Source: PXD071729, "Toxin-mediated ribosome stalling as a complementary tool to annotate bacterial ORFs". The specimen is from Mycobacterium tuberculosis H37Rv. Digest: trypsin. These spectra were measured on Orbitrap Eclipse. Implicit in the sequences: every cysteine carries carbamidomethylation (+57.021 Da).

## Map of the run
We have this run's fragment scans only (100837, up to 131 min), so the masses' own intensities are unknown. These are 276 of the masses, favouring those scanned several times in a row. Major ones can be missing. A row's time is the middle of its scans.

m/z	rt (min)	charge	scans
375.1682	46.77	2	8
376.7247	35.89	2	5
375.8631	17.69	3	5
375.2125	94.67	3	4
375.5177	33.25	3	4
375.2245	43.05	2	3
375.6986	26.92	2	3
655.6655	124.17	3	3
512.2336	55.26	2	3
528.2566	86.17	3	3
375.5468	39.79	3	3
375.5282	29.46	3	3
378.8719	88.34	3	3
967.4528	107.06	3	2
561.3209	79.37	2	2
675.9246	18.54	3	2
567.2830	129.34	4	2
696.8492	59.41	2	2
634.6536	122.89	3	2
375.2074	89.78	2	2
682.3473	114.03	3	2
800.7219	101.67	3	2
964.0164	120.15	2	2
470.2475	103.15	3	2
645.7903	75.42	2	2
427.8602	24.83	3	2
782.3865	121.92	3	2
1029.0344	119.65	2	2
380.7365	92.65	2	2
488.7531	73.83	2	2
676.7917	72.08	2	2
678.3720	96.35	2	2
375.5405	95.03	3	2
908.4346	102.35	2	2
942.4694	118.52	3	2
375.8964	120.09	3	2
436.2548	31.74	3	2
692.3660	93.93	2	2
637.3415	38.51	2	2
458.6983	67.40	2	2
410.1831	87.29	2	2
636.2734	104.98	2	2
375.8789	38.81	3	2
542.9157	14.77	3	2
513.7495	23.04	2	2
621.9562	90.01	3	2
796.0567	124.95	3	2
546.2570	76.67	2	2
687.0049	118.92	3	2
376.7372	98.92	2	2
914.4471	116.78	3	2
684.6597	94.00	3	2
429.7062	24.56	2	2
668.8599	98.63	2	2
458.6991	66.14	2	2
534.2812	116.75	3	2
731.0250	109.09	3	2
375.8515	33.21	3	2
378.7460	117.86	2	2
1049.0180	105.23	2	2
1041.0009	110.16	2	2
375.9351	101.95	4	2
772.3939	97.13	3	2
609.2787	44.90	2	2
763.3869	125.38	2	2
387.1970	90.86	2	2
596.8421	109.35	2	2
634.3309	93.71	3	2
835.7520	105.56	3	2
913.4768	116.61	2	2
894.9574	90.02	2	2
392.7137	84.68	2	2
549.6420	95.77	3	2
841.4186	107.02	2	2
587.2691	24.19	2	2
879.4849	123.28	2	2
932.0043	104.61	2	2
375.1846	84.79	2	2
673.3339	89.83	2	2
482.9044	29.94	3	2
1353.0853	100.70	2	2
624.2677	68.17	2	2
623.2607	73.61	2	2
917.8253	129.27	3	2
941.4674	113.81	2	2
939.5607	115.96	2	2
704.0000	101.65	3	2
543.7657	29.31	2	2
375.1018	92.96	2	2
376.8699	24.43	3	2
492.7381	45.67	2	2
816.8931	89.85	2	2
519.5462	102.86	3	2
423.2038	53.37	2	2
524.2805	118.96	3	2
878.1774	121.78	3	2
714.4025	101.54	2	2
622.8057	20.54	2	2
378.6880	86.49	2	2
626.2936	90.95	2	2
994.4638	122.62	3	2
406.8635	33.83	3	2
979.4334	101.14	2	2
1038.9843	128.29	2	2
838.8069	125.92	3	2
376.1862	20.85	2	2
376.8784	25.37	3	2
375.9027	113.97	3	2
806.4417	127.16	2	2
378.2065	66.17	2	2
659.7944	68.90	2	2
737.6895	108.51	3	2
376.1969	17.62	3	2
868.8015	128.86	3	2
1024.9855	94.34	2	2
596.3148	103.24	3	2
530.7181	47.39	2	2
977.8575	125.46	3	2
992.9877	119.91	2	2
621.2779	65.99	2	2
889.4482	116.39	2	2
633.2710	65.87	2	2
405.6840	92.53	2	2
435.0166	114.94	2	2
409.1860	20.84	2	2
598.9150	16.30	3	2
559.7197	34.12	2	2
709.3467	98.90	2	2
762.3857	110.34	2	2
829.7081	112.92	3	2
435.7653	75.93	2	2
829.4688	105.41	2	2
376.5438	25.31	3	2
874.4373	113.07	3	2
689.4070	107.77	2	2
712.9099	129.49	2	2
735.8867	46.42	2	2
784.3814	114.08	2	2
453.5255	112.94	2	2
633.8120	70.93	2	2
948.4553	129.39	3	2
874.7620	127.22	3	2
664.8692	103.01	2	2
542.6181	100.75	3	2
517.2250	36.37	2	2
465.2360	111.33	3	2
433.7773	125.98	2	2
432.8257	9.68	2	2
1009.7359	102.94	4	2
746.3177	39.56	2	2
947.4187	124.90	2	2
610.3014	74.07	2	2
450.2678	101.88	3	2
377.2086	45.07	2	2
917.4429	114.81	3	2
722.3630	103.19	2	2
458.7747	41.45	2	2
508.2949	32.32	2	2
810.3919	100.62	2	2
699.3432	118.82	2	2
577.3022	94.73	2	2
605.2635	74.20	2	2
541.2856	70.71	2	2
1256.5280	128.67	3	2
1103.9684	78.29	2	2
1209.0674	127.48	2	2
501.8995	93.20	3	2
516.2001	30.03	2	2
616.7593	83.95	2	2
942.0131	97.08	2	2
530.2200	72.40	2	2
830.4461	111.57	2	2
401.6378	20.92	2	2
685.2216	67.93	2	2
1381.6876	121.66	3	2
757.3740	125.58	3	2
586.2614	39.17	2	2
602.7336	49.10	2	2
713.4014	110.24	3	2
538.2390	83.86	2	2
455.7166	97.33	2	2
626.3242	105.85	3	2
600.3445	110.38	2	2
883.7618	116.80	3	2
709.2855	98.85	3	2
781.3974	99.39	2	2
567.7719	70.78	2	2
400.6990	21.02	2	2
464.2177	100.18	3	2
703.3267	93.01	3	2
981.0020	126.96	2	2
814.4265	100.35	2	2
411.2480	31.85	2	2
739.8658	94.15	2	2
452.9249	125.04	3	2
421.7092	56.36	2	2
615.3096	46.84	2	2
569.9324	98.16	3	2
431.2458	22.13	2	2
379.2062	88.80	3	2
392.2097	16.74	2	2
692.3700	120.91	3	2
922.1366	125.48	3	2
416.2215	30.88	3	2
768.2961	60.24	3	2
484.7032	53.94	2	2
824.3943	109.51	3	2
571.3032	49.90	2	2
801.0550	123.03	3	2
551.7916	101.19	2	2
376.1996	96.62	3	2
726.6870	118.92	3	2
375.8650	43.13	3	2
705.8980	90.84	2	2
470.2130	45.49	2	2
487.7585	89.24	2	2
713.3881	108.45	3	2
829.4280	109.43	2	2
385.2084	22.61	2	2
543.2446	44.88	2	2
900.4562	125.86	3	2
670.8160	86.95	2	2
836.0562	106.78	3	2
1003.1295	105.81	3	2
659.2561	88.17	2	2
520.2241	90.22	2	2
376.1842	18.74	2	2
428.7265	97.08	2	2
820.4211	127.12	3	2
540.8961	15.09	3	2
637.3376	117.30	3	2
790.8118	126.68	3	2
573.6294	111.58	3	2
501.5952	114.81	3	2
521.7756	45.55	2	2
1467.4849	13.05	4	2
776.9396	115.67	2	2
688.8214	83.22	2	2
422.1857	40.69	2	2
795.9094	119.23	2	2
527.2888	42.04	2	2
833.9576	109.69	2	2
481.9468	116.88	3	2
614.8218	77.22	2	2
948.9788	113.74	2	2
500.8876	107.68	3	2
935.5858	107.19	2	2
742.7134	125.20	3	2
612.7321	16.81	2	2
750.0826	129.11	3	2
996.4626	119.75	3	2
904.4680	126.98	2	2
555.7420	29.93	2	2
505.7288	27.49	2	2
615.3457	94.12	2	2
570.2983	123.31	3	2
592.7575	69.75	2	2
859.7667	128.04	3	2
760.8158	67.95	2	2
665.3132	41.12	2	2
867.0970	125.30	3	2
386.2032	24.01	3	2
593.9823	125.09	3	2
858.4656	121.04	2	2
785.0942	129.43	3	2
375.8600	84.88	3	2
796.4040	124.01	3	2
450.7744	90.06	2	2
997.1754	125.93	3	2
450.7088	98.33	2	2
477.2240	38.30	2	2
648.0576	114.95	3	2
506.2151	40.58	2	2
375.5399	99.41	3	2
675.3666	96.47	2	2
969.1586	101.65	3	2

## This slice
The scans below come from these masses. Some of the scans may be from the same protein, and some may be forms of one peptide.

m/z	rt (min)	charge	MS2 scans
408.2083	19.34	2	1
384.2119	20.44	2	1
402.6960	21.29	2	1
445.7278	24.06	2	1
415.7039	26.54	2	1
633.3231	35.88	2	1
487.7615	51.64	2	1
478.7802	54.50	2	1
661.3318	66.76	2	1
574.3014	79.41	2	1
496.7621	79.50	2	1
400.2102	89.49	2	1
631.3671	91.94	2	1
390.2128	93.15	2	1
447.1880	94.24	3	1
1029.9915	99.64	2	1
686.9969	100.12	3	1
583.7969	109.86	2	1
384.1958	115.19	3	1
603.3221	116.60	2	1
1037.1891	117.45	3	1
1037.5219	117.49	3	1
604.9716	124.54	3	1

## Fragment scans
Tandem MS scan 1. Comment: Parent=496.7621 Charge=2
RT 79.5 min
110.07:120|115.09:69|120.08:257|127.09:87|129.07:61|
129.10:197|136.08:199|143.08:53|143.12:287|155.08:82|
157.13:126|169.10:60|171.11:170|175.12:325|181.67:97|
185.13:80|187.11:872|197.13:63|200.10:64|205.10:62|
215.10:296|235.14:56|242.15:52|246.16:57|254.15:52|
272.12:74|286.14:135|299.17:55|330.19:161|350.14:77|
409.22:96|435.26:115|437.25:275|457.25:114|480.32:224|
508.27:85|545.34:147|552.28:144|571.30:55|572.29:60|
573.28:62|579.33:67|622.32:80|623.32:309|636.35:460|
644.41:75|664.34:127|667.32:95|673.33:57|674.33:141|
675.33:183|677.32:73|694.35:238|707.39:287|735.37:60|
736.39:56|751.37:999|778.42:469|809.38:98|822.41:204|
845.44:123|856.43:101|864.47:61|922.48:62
Peak labels:
129.07: b2
136.08: Y immonium
175.12: y1
200.10: int(GAA)
242.15: b3
299.17: b4
350.14: int(ADY)
437.25: y3
552.28: y4
623.32: y5
694.35: y6
751.37: y7
864.47: y8
Matches: {"AGLGAADYVR": "99%"}
Protein: Probable succinate dehydrogenase [iron-sulfur subunit] (Succinic dehydrogenase) (Rv0248c, O53670)

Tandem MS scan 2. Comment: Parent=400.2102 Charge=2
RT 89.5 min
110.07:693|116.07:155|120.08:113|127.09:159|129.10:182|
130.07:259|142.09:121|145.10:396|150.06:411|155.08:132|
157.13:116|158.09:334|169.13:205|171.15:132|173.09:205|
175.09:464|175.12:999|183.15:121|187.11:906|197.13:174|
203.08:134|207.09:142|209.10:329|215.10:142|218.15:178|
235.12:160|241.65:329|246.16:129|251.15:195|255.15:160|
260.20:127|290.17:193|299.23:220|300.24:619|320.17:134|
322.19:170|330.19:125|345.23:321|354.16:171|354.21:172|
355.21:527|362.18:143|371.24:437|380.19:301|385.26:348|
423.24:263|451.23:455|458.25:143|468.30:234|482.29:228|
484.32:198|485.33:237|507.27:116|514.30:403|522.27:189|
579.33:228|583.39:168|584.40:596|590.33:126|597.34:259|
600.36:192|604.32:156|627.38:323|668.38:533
Peak labels:
110.07: H immonium
129.10: y1-H2O
175.09: a2
203.08: b2
218.15: y2
290.17: y5-H2O²⁺
355.21: y3
468.30: y4
579.33: y5-H2O
597.34: y5
668.38: y6
Matches: {"MAELHAK": "99%"}
Protein: Probable succinate dehydrogenase [iron-sulfur subunit] (Succinic dehydrogenase) (Rv0248c, O53670)

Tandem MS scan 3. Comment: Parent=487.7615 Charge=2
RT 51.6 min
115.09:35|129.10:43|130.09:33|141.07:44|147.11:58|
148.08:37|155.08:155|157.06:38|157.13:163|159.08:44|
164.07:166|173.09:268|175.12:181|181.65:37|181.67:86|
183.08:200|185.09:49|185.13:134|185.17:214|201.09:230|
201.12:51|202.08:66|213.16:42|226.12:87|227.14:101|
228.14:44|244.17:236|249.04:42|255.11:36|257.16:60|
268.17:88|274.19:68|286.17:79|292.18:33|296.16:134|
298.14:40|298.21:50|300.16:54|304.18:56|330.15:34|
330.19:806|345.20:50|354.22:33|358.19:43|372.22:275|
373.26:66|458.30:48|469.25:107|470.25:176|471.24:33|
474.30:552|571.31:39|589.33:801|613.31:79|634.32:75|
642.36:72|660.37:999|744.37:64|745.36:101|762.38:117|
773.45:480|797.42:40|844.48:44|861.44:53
Peak labels:
129.10: y1-H2O
130.09: y1-NH3
147.11: y1
202.08: b2
227.14: y2-NH3
244.17: y2
458.30: y4
773.45: y7
Matches: {"SNSDITLPK": "90%"}
Protein: Sensor-type histidine kinase PrrB (prrB, P9WGK7)
Probable second peptide in the scan: EALADTVVR [z=2] - y1 175.12, b2 201.09, y2 274.19, y3 373.26, y4 474.30, y5 589.33, y6 660.37

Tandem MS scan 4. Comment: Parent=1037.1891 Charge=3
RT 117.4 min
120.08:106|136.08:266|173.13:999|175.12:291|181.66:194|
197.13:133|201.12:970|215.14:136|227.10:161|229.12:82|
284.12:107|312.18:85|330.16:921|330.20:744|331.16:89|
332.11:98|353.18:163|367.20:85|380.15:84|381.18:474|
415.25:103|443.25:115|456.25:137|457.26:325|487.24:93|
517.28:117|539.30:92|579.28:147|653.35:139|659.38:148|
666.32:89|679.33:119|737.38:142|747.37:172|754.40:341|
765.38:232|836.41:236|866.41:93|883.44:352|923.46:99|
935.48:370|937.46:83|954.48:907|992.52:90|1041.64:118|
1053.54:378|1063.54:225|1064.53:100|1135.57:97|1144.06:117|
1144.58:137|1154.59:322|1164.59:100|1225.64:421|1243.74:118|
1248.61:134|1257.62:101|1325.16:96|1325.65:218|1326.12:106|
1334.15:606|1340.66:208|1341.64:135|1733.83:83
Peak labels:
136.08: Y immonium
173.13: a2
175.12: y1
201.12: b2
227.10: int(PE)
229.12: int(VE)
284.12: int(GPE)
312.18: y2
330.16: b3
380.15: int(TYD)
381.18: int(PGPE)
415.25: a4
443.25: b4
456.25: int(PTSVA)
539.30: y4
579.28: int(PGPEPT)
653.35: y5
737.38: y6-NH3
754.40: y6
866.41: y7-NH3
883.44: y7
937.46: y8-NH3
954.48: y8
1053.54: y9
1135.57: y22-NH3²⁺
1144.06: y22²⁺
1154.59: y10
1225.64: y11
1248.61: y24-NH3²⁺
1325.16: y26-H2O²⁺
1325.65: y26-NH3²⁺
1334.15: y26²⁺
1340.66: y12
Matches: {"TVEIPGPEPTSVAVGATYDATVAETNNLHR": "99%"}
Protein: Sensor-type histidine kinase PrrB (prrB, P9WGK7)

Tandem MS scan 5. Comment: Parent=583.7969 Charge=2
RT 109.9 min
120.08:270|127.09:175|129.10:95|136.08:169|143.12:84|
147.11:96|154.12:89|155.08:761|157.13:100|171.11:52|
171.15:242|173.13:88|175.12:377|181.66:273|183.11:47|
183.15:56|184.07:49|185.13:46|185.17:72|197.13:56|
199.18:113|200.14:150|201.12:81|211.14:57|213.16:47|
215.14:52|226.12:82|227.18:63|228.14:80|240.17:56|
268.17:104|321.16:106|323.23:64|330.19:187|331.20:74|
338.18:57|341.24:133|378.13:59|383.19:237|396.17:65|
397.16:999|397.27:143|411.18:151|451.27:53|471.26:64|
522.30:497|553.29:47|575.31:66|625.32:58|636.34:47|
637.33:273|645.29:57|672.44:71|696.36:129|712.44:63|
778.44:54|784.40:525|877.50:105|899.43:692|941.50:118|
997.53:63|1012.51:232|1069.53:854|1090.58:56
Peak labels:
120.08: F immonium
127.09: a2
136.08: Y immonium
143.12: int(GI-CO)
155.08: b2
157.13: int(AL-CO)
171.11: int(GI)
175.12: y1
185.13: int(AL)
240.17: a3
268.17: b3
321.16: y2-NH3
338.18: y2
378.13: int(DFD)
383.19: b4
451.27: y3
522.30: y4
637.33: y5
645.29: b6
784.40: y6
899.43: y7
1012.51: y8
1069.53: y9
Matches: {"PGIDFDALYR": "99%"}
Protein: Transferase (Rv1377c, P71805)

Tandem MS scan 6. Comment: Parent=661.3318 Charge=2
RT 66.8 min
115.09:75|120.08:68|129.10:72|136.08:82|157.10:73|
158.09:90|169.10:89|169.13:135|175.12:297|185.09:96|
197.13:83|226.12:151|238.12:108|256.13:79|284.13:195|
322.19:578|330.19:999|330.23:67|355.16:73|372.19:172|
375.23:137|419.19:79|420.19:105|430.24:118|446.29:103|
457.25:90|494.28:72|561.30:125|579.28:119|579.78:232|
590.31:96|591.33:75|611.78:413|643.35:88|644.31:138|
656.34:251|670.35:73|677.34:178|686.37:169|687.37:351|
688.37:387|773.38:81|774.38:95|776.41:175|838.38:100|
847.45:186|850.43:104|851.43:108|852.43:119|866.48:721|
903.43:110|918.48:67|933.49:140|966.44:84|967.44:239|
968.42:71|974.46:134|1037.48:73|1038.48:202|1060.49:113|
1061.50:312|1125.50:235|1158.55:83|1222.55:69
Peak labels: nothing assigned
Matches: unassigned

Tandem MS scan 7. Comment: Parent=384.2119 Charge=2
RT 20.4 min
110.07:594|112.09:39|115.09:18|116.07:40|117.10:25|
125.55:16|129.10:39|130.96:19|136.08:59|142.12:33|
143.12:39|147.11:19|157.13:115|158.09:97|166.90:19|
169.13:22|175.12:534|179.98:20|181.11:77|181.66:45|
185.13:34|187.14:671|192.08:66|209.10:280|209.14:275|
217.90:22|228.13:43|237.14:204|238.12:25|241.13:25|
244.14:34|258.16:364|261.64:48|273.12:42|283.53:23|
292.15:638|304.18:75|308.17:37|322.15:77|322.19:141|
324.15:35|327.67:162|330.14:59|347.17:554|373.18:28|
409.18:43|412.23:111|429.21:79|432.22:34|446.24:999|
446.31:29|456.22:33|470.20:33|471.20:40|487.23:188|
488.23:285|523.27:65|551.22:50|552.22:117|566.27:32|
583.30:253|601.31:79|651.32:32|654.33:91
Peak labels:
110.07: H immonium
112.09: R-NH3 immonium
157.13: a2
158.09: y1-NH3
175.12: y1
181.11: int(AH-CO)
185.13: b2
209.10: int(AH)
209.14: int(HV-CO)
237.14: int(HV)
273.12: y2-NH3
292.15: y5²⁺
304.18: b3-H2O
308.17: int(AHV)
322.19: b3
327.67: y6²⁺
330.14: y3-NH3
347.17: y3
409.18: int(HVGD)
429.21: y4-NH3
446.24: y4
566.27: y5-NH3
583.30: y5
654.33: y6
Matches: {"LAHVGDR": "98%"}
Protein: Probable succinate dehydrogenase [iron-sulfur subunit] (Succinic dehydrogenase) (Rv0248c, O53670)

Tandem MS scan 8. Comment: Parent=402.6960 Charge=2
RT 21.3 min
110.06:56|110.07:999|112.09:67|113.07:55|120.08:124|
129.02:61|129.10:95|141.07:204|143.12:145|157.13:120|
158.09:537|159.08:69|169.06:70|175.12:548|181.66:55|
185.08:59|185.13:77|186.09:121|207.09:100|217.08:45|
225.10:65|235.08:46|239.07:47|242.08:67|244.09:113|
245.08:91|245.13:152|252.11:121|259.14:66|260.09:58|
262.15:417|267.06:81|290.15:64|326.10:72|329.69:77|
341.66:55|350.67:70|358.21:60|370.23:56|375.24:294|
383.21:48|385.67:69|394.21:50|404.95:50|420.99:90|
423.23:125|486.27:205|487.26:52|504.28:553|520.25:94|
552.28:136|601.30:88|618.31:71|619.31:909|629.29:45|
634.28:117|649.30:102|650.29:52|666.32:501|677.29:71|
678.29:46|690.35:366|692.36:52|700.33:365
Peak labels:
112.09: R-NH3 immonium
158.09: a2
169.06: b2-NH3
175.12: y1
186.09: b2
217.08: int(DE-CO)
245.08: int(DE)
245.13: y2-NH3
262.15: y2
358.21: y3-NH3
375.24: y3
486.27: y4-H2O
504.28: y4
601.30: y5-H2O
619.31: y5
690.35: y6
Matches: {"NADEISR": "99%"}
Protein: Probable succinate dehydrogenase [iron-sulfur subunit] (Succinic dehydrogenase) (Rv0248c, O53670)

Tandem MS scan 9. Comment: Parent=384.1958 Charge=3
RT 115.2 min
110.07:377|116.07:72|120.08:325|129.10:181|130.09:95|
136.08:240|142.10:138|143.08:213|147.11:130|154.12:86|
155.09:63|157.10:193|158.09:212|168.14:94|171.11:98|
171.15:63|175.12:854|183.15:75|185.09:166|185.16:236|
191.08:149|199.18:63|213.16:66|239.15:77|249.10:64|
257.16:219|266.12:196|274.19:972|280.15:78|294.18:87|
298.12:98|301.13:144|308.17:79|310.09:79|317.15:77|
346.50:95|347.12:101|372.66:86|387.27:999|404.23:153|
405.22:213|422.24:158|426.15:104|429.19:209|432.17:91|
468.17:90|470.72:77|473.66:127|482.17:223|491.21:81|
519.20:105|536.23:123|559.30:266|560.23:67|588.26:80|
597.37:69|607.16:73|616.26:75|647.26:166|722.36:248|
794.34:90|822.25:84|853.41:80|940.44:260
Peak labels:
110.07: H immonium
120.08: F immonium
129.10: y1-H2O
130.09: y1-NH3
136.08: Y immonium
147.11: y1
183.15: a2
280.15: y4²⁺
294.18: y2
346.50: y8³⁺
404.23: y3-H2O
405.22: y3-NH3
422.24: y3
429.19: int(YHQ)
432.17: int(MYH)
470.72: y7²⁺
519.20: int(SMYH)
559.30: y4
560.23: int(MYHQ)
616.26: int(PSMYH)
722.36: y5
853.41: y6
940.44: y7
Matches: {"LPSMYHQFK": "99%"}
Protein: Probable succinate dehydrogenase [iron-sulfur subunit] (Succinic dehydrogenase) (Rv0248c, O53670)

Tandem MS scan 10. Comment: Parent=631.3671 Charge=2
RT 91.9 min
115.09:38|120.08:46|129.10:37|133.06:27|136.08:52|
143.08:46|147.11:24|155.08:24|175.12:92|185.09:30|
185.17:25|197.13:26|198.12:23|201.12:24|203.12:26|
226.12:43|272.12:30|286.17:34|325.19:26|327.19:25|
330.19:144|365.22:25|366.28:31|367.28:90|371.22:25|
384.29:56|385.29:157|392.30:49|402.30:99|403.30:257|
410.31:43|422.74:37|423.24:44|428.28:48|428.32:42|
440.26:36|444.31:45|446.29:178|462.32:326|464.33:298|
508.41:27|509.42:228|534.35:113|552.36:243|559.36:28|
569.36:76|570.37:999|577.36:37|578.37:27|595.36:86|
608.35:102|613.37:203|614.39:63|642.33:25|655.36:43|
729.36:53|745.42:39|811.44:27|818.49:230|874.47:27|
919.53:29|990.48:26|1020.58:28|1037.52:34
Peak labels:
175.12: y1
325.19: b4-H2O
423.24: y4-NH3
440.26: y4
608.35: y6
818.49: y8
919.53: b10
1020.58: y10
Matches: {"GALTTPLPAPPAR": "90%"}
Protein: Probable NADPH dependent 2,4-dienoyl-CoA reductase FadH (2,4-dienoyl coenzyme A reductase) (4-enoyl-CoA reductase) (fadH, O50431)

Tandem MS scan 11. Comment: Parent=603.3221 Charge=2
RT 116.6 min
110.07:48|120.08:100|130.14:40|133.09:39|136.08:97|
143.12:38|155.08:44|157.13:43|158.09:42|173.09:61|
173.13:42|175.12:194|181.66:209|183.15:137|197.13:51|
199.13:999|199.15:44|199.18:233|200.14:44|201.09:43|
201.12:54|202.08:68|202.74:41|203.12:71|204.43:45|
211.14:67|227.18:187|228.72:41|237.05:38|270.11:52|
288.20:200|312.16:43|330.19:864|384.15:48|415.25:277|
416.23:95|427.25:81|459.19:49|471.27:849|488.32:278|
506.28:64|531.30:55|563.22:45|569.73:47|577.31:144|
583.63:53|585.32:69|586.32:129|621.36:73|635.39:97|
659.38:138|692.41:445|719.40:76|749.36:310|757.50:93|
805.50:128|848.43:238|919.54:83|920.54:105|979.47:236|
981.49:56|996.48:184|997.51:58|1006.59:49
Peak labels:
120.08: F immonium
158.09: y1-NH3
175.12: y1
199.18: a2
227.18: b2
506.28: y4
577.31: y5
749.36: y7
848.43: y8
979.47: y9
Matches: {"LLMVGDAFSPR": "99%"}
Protein: Probable oxidoreductase (Rv1050, O53398)

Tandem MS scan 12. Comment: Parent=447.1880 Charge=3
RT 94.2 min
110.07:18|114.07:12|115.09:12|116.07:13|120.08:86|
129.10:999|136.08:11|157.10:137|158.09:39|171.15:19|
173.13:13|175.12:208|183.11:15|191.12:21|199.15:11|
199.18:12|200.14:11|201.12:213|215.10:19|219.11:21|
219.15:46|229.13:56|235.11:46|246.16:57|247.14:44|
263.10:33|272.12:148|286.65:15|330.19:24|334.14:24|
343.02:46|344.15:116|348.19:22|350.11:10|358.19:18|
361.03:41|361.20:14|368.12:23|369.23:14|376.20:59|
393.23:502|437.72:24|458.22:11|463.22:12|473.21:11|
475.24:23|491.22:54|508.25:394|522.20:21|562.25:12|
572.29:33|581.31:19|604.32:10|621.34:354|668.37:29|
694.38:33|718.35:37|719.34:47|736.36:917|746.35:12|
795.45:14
Peak labels:
110.07: H immonium
158.09: y1-NH3
175.12: y1
286.65: y4²⁺
350.11: b3-H2O
361.20: y2
368.12: b3
458.22: y3-NH3
475.24: y3
522.20: b5
572.29: y4
Matches: {"DDHPGMDPNWR": "90%"}
Protein: Probable succinate dehydrogenase [iron-sulfur subunit] (Succinic dehydrogenase) (Rv0248c, O53670)
Probable second peptide in the scan: GVDLDFAR [z=2] - b2 157.10, y2 246.16, b3 272.12, y3 393.23, y4 508.25, y5 621.34, y6 736.36

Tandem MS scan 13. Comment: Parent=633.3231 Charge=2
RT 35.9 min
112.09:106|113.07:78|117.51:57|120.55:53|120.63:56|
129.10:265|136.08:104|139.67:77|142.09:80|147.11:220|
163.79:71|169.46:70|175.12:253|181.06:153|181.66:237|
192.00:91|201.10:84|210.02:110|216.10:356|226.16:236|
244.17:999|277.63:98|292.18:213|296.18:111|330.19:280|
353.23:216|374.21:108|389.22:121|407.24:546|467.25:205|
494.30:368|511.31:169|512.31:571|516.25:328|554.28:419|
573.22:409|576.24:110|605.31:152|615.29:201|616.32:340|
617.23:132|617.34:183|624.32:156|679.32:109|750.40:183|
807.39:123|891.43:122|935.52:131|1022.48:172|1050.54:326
Peak labels:
129.10: y1-H2O
136.08: Y immonium
147.11: y1
216.10: b2
226.16: y2-H2O
244.17: y2
516.25: b5
624.32: p-H2O²⁺
679.32: b6
750.40: y6
935.52: y8
1022.48: b9
1050.54: y9
Matches: {"SQDGKYELTPK": "99%"}
Protein: Conserved protein (Rv0854, I6X9Y7)

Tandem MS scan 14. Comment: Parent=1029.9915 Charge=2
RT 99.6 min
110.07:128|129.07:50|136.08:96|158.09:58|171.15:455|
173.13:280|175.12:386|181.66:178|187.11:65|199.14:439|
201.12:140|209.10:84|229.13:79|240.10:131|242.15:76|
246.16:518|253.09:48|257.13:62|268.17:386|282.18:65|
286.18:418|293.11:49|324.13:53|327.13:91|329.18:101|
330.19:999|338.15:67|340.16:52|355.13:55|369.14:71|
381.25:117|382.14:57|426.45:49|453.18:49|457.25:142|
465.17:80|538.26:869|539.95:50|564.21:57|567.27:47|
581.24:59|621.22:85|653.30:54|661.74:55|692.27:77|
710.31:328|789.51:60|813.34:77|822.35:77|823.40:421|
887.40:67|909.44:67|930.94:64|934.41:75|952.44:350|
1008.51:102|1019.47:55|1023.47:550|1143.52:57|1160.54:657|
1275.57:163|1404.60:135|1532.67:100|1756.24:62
Peak labels:
110.07: H immonium
136.08: Y immonium
158.09: y1-NH3
171.15: a2
173.13: int(SL-CO)
175.12: y1
187.11: int(VS)
199.14: b2
201.12: int(SL)
209.10: int(HA)
229.13: y2-NH3
242.15: int(LQ)
246.16: y2
253.09: int(DH)
257.13: int(QQ)
268.17: b3-H2O
286.18: b3
293.11: int(YE)
324.13: int(DHA)
329.18: int(SLQ)
338.15: int(HAE)
381.25: b4-H2O
382.14: int(EDH)
538.26: y4
653.30: y5
710.31: y6
822.35: y14-NH3²⁺
823.40: y7
887.40: y15²⁺
952.44: y8
1019.47: b9-NH3
1023.47: y9
1143.52: y10-NH3
1160.54: y10
1275.57: y11
1404.60: y12
1532.67: y13
Matches: {"VVSLQQEDHAELGDYEAR": "99%"}
Protein: Probable succinate dehydrogenase [iron-sulfur subunit] (Succinic dehydrogenase) (Rv0248c, O53670)

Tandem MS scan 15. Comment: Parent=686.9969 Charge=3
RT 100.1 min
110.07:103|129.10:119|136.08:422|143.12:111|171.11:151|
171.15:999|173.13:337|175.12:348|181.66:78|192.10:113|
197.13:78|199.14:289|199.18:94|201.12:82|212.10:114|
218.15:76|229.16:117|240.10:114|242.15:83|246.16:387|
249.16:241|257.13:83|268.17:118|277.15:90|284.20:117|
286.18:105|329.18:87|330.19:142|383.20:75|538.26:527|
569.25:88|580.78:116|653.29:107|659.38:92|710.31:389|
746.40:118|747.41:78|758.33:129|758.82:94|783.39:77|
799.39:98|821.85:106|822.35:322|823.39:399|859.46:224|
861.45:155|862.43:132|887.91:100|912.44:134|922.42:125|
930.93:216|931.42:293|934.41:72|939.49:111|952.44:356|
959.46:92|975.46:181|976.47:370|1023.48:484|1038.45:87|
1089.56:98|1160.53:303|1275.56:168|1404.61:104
The same neutral mass as scan 14, in a different charge state and at about the same time. Recurring here: scan 14's y5, y6, y7, y8, y9, y10, y11 and y12.
Peak labels:
110.07: H immonium
136.08: Y immonium
143.12: int(LG-CO)
171.11: int(LG)
171.15: a2
173.13: int(SL-CO)
175.12: y1
199.14: b2
201.12: int(SL)
242.15: int(LQ)
246.16: y2
257.13: int(QQ)
268.17: b3-H2O
286.18: b3
329.18: int(SLQ)
538.26: y4
580.78: y10²⁺
653.29: y5
710.31: y6
758.33: y13-NH3²⁺
821.85: y14-H2O²⁺
822.35: y14-NH3²⁺
823.39: y7
922.42: y16-NH3²⁺
930.93: y16²⁺
952.44: y8
1023.48: y9
1160.53: y10
1275.56: y11
1404.61: y12
Matches: {"VVSLQQEDHAELGDYEAR": "99%"}
Protein: Probable succinate dehydrogenase [iron-sulfur subunit] (Succinic dehydrogenase) (Rv0248c, O53670)

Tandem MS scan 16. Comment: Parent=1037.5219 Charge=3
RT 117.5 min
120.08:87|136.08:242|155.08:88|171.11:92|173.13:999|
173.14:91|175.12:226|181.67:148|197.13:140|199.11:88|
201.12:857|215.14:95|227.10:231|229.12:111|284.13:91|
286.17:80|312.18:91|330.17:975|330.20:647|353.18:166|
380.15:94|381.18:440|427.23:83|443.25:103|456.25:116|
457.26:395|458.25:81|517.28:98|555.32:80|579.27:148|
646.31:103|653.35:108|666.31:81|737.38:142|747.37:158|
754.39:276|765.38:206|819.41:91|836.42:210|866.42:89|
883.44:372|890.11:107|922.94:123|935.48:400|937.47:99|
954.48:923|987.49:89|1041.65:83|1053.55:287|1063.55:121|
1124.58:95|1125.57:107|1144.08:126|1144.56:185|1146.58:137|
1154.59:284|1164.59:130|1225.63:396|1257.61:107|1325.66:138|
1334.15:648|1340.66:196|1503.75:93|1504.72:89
Peak labels:
136.08: Y immonium
155.08: int(PG)
171.11: int(VA)
173.13: a2
175.12: y1
199.11: int(PT)
201.12: b2
227.10: int(PE)
229.12: int(VE)
284.13: int(GPE)
312.18: y2
330.17: b3
380.15: int(TYD)
381.18: int(PGPE)
443.25: b4
555.32: int(PTSVAV)
653.35: y5
737.38: y6-NH3
754.39: y6
866.42: y7-NH3
883.44: y7
954.48: y8
1053.55: y9
1144.08: y22²⁺
1154.59: y10
1225.63: y11
1325.66: y26-NH3²⁺
1334.15: y26²⁺
1340.66: y12
Matches: {"TVEIPGPEPTSVAVGATYDATVAETNNLHR isolated at M+1": "99%"}
Protein: Sensor-type histidine kinase PrrB (prrB, P9WGK7)

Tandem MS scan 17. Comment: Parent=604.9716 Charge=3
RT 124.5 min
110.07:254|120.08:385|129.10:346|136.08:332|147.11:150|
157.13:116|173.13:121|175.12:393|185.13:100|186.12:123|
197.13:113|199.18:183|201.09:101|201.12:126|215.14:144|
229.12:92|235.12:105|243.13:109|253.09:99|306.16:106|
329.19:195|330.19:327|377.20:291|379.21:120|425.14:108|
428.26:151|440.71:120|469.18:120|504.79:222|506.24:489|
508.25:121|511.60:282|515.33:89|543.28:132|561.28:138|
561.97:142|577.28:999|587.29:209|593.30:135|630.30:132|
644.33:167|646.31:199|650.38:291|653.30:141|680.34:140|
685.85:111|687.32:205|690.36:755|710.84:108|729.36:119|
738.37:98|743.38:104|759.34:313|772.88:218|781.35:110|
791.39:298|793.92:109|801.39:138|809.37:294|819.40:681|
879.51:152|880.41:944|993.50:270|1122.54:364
Peak labels:
110.07: H immonium
157.13: int(AI-CO)
175.12: y1
185.13: int(AI)
201.09: int(EA)
201.12: a2
215.14: int(IE-CO)
229.12: b2
243.13: int(IE)
306.16: y2
377.20: y3
440.71: b9²⁺
506.24: y4
577.28: y5
593.30: b6
680.34: b7
690.36: y6
801.39: y7-H2O
809.37: b8
819.40: y7
880.41: b9
993.50: b10
1122.54: b11
Matches: {"VEVHGASEAIEIAEAMR isolated at M+1": "99%"}
Protein: Sensor-type histidine kinase PrrB (prrB, P9WGK7)

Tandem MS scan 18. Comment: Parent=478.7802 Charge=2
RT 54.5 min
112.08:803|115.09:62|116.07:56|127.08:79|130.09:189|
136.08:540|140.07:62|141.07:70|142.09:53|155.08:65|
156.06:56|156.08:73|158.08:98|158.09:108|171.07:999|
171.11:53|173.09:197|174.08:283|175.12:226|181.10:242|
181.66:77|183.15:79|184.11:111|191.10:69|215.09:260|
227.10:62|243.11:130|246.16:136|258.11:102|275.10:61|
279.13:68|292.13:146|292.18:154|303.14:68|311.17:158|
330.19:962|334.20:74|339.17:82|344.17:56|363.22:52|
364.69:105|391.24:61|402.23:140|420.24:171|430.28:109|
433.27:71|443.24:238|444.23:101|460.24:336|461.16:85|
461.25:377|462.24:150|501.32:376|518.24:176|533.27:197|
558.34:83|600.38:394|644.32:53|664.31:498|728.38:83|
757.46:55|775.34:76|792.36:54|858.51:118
Peak labels:
158.09: y1-NH3
175.12: y1
246.16: y2
258.11: b3
339.17: b4-H2O
430.28: y4
501.32: y5
600.38: y6
Matches: {"EGAVVALAAR": "90%"}
Protein: Probable oxidoreductase (Rv1050, O53398)

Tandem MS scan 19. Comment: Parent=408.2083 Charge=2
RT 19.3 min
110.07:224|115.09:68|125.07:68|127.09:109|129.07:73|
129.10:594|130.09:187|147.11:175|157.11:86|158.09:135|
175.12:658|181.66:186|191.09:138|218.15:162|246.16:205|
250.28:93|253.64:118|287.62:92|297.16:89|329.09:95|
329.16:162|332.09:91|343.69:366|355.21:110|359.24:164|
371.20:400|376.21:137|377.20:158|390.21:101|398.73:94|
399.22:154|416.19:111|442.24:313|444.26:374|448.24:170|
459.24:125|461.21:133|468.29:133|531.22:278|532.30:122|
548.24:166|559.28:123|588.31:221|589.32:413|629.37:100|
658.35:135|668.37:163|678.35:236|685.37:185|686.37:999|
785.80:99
Compared with scan 2, the neutral mass is about 16.00 Da heavier. Recurring here: that scan's y2, y3, y4 and y6.
Peak labels:
110.07: H immonium
129.10: y1-H2O
130.09: y1-NH3
147.11: y1
191.09: a2
218.15: y2
355.21: y3
376.21: p-CH4SO²⁺
461.21: b4
468.29: y4
668.37: y6
Matches: {"M[Oxidation]AELHAK": "90%"}
Protein: Probable succinate dehydrogenase [iron-sulfur subunit] (Succinic dehydrogenase) (Rv0248c, O53670)
Probable second peptide in the scan: RGDSDQDAMAR [z=3] - y1 175.12, y2 246.16, b3 329.16, y3 377.20, b4 416.19, y4 448.24, b5 531.22

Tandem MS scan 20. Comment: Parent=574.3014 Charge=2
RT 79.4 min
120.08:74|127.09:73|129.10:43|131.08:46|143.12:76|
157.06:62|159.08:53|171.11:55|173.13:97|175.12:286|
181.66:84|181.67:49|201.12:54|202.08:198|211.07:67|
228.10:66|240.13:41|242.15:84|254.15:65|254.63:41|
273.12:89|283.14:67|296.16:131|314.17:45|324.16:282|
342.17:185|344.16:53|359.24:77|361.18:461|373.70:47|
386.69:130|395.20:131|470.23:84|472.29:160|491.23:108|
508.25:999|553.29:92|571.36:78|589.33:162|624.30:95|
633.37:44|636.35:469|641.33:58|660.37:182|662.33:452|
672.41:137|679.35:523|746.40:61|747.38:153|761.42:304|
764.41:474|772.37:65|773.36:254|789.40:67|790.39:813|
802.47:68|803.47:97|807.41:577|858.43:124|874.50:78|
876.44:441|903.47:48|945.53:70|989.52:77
Peak labels:
131.08: a2
159.08: b2
175.12: y1
254.15: b3-H2O
359.24: y3
470.23: b5-H2O
589.33: y5
660.37: y6
761.42: y7
858.43: y8-H2O
876.44: y8
989.52: y9
Matches: {"GTIDTATEALR": "99%"}
Protein: Conserved protein (Rv0854, I6X9Y7)

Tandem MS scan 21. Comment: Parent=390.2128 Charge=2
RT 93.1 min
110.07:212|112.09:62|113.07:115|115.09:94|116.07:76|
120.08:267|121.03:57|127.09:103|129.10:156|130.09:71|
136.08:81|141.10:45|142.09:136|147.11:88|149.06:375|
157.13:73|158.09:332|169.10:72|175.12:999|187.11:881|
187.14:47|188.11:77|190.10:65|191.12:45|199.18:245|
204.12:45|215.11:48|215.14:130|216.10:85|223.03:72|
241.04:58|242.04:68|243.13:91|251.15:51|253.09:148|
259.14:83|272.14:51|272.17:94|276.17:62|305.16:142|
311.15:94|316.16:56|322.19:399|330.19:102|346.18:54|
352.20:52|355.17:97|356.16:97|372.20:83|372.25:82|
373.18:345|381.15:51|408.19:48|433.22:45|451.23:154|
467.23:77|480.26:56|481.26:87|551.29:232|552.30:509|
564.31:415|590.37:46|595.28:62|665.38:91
Peak labels:
110.07: H immonium
112.09: R-NH3 immonium
157.13: a2
158.09: y1-NH3
175.12: y1
215.11: y2-NH3
433.22: b4-H2O
451.23: b4
595.28: y5
Matches: {"LAEHPGR": "85%"}
Protein: Probable succinate dehydrogenase [iron-sulfur subunit] (Succinic dehydrogenase) (Rv0248c, O53670)

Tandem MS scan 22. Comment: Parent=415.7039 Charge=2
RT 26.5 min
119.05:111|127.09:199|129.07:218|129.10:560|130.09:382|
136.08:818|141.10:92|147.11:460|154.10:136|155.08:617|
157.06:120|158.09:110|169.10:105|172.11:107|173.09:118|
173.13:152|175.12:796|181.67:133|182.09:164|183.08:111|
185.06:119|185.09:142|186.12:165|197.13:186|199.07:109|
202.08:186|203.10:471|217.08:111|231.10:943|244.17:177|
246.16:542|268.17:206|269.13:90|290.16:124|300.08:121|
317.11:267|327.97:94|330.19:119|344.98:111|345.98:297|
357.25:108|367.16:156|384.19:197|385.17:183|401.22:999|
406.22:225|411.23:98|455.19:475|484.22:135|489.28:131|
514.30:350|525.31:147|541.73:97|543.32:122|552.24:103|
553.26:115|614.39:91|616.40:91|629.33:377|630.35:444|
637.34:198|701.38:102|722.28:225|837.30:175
Peak labels:
158.09: y1-NH3
175.12: y1
185.06: b2-NH3
202.08: b2
300.08: b3-NH3
317.11: b3
384.19: y3-NH3
401.22: y3
514.30: y4
629.33: y5
Matches: {"SNDIPER": "90%"}
Protein: Calcium-transporting ATPase CtpE (ctpE, P9WPT1)

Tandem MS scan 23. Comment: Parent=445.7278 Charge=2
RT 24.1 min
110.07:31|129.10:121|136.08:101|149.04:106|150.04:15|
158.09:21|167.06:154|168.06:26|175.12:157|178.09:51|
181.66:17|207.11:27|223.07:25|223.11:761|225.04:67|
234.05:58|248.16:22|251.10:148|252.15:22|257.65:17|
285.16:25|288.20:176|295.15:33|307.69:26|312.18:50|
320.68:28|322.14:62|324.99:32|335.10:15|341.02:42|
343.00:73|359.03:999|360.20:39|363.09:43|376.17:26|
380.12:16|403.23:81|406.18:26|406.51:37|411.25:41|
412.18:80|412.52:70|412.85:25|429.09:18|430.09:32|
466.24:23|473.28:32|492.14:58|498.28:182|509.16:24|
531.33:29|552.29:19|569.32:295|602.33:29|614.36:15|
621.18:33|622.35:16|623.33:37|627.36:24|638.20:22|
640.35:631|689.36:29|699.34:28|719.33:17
Peak labels:
110.07: H immonium
136.08: Y immonium
158.09: y1-NH3
175.12: y1
223.11: a2
251.10: b2
285.16: y5²⁺
295.15: y2-NH3
312.18: y2
320.68: y6²⁺
322.14: b3
411.25: y3
498.28: y4
552.29: y5-NH3
569.32: y5
622.35: y6-H2O
623.33: y6-NH3
640.35: y6
Matches: {"SYAASVHR": "99%"}
Protein: Transferase (Rv1377c, P71805)

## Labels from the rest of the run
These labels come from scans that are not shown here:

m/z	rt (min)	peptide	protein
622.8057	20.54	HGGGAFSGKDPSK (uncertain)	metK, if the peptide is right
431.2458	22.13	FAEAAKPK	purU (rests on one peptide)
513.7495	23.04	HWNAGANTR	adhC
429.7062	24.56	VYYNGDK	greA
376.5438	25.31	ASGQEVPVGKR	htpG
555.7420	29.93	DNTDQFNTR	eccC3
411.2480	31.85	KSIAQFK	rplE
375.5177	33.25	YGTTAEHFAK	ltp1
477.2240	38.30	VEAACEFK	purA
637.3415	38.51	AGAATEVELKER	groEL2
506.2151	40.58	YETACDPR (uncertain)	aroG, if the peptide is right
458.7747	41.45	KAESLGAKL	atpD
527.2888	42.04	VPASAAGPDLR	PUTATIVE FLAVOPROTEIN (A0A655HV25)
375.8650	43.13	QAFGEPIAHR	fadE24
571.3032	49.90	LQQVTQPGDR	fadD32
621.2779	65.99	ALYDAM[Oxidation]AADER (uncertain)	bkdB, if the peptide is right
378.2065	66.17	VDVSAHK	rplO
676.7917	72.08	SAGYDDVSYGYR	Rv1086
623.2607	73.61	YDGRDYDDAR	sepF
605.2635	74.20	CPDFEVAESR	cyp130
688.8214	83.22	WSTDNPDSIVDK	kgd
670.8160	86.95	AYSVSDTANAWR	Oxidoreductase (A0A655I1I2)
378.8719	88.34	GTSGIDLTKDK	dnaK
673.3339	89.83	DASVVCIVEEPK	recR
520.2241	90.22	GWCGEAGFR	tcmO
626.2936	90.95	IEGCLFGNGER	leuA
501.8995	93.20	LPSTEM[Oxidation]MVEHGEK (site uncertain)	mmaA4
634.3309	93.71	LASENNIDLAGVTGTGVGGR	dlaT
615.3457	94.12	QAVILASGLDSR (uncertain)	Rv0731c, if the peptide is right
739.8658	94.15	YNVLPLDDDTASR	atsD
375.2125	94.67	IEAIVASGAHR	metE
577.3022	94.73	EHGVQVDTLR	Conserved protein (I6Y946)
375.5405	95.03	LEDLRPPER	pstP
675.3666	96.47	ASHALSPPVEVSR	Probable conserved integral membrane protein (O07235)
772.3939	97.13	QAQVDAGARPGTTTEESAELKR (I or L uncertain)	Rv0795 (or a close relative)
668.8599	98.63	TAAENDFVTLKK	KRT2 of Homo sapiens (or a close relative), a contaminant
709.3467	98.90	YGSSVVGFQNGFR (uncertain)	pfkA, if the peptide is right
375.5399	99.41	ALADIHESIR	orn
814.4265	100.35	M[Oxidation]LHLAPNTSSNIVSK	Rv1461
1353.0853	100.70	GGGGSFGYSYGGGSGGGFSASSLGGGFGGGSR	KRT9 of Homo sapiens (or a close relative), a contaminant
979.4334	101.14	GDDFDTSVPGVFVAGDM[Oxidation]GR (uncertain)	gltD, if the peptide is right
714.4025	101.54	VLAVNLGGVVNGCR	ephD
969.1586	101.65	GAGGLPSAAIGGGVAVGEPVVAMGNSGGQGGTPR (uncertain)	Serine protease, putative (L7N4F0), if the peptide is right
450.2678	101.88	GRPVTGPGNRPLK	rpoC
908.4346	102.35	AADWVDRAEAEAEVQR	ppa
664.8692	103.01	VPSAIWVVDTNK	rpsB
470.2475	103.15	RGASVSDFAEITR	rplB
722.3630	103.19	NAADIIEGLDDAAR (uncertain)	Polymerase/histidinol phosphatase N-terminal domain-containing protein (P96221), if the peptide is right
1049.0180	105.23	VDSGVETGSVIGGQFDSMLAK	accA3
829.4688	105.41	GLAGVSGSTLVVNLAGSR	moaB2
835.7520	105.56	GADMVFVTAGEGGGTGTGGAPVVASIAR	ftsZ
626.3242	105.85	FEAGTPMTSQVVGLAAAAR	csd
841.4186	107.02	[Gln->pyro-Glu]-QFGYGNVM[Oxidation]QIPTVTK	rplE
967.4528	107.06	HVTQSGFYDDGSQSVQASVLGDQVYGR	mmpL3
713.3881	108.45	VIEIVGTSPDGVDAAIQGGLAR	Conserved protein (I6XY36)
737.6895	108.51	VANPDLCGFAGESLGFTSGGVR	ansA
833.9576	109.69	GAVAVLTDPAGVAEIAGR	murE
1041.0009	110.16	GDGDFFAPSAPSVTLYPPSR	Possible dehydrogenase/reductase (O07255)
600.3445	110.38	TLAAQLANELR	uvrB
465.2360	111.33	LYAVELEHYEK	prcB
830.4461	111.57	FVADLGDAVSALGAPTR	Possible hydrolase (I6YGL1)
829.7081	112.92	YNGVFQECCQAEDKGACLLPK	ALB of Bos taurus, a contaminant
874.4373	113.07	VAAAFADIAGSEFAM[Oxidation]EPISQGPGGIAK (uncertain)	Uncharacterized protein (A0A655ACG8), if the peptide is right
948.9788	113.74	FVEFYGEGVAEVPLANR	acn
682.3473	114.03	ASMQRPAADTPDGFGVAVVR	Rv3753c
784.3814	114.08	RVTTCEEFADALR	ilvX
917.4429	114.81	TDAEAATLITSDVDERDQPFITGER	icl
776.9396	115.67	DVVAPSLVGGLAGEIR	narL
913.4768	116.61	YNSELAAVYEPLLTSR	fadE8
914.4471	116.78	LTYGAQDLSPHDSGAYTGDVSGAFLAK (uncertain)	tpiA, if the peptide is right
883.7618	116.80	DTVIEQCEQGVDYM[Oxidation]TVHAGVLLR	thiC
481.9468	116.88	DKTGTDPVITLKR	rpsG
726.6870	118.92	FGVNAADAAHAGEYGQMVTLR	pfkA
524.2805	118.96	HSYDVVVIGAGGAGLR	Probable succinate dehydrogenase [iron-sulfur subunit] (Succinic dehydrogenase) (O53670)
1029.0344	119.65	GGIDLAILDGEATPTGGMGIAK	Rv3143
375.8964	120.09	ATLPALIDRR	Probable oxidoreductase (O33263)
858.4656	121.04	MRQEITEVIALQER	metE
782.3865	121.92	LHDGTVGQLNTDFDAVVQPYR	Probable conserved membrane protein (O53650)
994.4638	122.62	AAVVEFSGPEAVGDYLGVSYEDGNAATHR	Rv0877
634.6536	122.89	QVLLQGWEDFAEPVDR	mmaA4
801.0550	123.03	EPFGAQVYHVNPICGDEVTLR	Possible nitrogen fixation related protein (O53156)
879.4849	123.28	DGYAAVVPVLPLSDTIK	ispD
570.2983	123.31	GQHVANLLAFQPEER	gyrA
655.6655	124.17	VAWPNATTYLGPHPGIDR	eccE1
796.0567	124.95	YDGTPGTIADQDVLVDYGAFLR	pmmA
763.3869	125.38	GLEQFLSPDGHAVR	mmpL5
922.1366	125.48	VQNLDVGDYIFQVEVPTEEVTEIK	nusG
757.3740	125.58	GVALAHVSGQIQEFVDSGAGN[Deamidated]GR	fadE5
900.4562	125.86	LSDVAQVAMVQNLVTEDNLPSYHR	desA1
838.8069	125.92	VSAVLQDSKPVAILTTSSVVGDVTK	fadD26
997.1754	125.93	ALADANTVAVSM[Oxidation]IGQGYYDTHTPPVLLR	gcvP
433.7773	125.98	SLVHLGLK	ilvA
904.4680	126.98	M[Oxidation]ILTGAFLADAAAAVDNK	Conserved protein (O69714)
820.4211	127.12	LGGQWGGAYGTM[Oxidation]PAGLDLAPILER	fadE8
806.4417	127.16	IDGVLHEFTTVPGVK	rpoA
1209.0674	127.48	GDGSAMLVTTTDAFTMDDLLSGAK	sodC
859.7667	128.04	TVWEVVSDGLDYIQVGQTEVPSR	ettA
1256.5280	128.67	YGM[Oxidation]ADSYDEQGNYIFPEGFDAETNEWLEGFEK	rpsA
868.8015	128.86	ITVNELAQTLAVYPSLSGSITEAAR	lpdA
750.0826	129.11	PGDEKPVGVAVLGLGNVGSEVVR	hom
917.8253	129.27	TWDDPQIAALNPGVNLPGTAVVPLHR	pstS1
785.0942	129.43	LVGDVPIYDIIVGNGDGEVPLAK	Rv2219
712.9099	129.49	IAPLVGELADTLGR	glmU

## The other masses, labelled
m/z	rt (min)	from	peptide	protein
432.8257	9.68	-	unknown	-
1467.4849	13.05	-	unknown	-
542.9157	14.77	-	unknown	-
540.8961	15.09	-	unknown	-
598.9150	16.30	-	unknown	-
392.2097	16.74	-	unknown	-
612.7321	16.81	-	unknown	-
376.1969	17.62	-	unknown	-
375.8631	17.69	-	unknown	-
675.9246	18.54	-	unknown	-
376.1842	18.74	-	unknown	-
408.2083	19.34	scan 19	M[Oxidation]AELHAK	Probable succinate dehydrogenase [iron-sulfur subunit] (Succinic dehydrogenase) (O53670)
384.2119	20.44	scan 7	LAHVGDR	Probable succinate dehydrogenase [iron-sulfur subunit] (Succinic dehydrogenase) (O53670)
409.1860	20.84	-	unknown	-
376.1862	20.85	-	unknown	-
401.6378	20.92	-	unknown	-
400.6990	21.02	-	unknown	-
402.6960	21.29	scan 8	NADEISR	Probable succinate dehydrogenase [iron-sulfur subunit] (Succinic dehydrogenase) (O53670)
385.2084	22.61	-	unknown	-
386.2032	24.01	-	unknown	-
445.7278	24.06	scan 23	SYAASVHR	Transferase (P71805)
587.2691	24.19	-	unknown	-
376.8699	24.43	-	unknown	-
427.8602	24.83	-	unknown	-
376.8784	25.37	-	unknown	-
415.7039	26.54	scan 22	SNDIPER	ctpE
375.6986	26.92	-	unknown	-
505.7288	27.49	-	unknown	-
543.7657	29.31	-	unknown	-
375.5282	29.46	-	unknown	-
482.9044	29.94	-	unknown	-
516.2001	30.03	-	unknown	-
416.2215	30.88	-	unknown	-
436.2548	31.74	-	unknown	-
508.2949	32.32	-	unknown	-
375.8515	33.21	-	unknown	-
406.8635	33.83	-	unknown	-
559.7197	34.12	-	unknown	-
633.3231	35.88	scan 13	SQDGKYELTPK	Conserved protein (I6X9Y7)
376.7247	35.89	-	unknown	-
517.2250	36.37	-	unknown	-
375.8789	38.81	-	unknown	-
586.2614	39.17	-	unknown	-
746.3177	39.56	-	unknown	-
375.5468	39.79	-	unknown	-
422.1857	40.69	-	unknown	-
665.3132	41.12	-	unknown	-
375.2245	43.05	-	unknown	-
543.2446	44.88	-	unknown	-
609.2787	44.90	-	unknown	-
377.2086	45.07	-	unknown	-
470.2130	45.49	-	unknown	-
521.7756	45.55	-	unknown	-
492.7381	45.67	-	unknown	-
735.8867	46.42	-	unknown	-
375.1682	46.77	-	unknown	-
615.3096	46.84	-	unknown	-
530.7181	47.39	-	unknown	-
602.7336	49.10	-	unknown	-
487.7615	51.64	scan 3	SNSDITLPK	prrB
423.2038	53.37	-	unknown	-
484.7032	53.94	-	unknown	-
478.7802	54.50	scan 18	EGAVVALAAR	Probable oxidoreductase (O53398)
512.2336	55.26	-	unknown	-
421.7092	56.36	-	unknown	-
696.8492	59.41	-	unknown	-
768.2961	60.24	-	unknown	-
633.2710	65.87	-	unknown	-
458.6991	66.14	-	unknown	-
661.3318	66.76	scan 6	unknown	-
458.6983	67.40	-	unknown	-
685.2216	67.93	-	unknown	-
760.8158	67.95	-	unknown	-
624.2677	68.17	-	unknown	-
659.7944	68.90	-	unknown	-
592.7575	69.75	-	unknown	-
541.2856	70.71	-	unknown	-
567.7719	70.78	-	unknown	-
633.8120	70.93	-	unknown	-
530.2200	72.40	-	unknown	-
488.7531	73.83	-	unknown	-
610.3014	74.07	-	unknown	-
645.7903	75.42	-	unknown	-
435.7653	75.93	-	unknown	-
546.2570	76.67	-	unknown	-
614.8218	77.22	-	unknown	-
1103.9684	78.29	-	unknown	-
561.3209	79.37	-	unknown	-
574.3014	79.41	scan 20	GTIDTATEALR	Conserved protein (I6X9Y7)
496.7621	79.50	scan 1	AGLGAADYVR	Probable succinate dehydrogenase [iron-sulfur subunit] (Succinic dehydrogenase) (O53670)
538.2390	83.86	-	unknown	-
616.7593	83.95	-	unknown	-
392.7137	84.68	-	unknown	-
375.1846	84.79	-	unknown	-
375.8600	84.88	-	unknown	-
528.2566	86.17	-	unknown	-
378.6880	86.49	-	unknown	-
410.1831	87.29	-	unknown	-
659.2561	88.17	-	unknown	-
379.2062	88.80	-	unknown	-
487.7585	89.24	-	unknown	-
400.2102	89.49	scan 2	MAELHAK	Probable succinate dehydrogenase [iron-sulfur subunit] (Succinic dehydrogenase) (O53670)
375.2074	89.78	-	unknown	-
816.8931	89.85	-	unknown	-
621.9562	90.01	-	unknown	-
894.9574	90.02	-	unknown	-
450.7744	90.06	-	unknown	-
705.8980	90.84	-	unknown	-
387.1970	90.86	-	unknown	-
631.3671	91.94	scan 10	GALTTPLPAPPAR	fadH
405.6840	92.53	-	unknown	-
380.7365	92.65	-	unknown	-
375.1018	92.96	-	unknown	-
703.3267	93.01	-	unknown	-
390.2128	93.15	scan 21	LAEHPGR	Probable succinate dehydrogenase [iron-sulfur subunit] (Succinic dehydrogenase) (O53670)
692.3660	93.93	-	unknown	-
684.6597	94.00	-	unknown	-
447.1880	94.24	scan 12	DDHPGMDPNWR	Probable succinate dehydrogenase [iron-sulfur subunit] (Succinic dehydrogenase) (O53670)
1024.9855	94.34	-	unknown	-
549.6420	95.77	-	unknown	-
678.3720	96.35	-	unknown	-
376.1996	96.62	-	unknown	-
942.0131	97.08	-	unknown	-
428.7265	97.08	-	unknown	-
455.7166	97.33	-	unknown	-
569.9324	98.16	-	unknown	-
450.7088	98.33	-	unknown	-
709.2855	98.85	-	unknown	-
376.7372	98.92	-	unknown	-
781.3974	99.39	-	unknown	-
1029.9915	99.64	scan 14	VVSLQQEDHAELGDYEAR	Probable succinate dehydrogenase [iron-sulfur subunit] (Succinic dehydrogenase) (O53670)
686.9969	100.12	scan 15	VVSLQQEDHAELGDYEAR	Probable succinate dehydrogenase [iron-sulfur subunit] (Succinic dehydrogenase) (O53670)
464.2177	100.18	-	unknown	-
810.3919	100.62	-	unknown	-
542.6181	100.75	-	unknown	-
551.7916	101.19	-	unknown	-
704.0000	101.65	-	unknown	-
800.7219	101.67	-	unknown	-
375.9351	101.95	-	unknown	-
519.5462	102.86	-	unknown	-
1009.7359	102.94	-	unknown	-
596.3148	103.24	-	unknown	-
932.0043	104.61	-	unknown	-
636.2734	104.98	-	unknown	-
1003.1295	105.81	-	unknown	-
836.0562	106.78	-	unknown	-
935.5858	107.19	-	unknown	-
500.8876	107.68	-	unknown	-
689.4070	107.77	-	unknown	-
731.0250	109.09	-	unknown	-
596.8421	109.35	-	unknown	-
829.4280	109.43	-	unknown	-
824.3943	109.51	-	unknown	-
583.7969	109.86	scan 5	PGIDFDALYR	Transferase (P71805)
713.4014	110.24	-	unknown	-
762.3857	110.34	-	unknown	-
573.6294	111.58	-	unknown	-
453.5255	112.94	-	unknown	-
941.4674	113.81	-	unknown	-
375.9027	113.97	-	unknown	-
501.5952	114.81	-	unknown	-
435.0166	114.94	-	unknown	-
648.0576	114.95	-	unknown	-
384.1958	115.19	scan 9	LPSMYHQFK	Probable succinate dehydrogenase [iron-sulfur subunit] (Succinic dehydrogenase) (O53670)
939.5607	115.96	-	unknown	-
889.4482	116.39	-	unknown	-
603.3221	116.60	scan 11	LLMVGDAFSPR	Probable oxidoreductase (O53398)
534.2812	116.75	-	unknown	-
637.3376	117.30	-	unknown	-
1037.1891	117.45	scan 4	TVEIPGPEPTSVAVGATYDATVAETNNLHR	prrB
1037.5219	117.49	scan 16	TVEIPGPEPTSVAVGATYDATVAETNNLHR isolated at M+1	prrB
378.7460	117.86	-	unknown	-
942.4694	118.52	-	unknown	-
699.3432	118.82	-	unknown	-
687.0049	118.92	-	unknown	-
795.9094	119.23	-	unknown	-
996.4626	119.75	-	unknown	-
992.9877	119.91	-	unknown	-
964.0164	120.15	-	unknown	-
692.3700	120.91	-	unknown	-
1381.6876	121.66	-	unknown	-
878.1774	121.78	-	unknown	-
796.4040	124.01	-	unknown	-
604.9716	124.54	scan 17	VEVHGASEAIEIAEAMR isolated at M+1	prrB
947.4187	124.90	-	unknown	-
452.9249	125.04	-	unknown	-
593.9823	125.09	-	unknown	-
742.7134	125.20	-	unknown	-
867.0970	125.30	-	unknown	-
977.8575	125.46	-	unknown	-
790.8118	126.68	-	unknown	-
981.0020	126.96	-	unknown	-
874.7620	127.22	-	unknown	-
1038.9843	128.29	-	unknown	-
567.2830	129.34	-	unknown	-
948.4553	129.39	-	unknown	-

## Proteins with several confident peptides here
- Scans 1, 2, 7, 8, 9, 12, 14, 15, 19 and 21: 8 peptides of Probable succinate dehydrogenase [iron-sulfur subunit] (Succinic dehydrogenase) (Rv0248c, O53670). These scans cover residues 86-92, 129-135, 148-165, 361-369, 439-448, 504-510, 570-580 and 638-644 of its 646 residues.
- Scans 3, 4, 16 and 17: 3 peptides of Sensor-type histidine kinase PrrB (prrB, P9WGK7). These scans cover residues 92-100, 119-148 and 195-211 of its 446 residues.
- Scans 5 and 23: 2 peptides of Transferase (Rv1377c, P71805). These scans cover residues 2-11 and 130-137 of its 212 residues.
- Scans 11 and 18: 2 peptides of Probable oxidoreductase (Rv1050, O53398). These scans cover residues 31-40 and 242-252 of its 301 residues.
- Scans 13 and 20: 2 peptides of Conserved protein (Rv0854, I6X9Y7). These scans cover residues 88-98 and 127-137 of its 147 residues.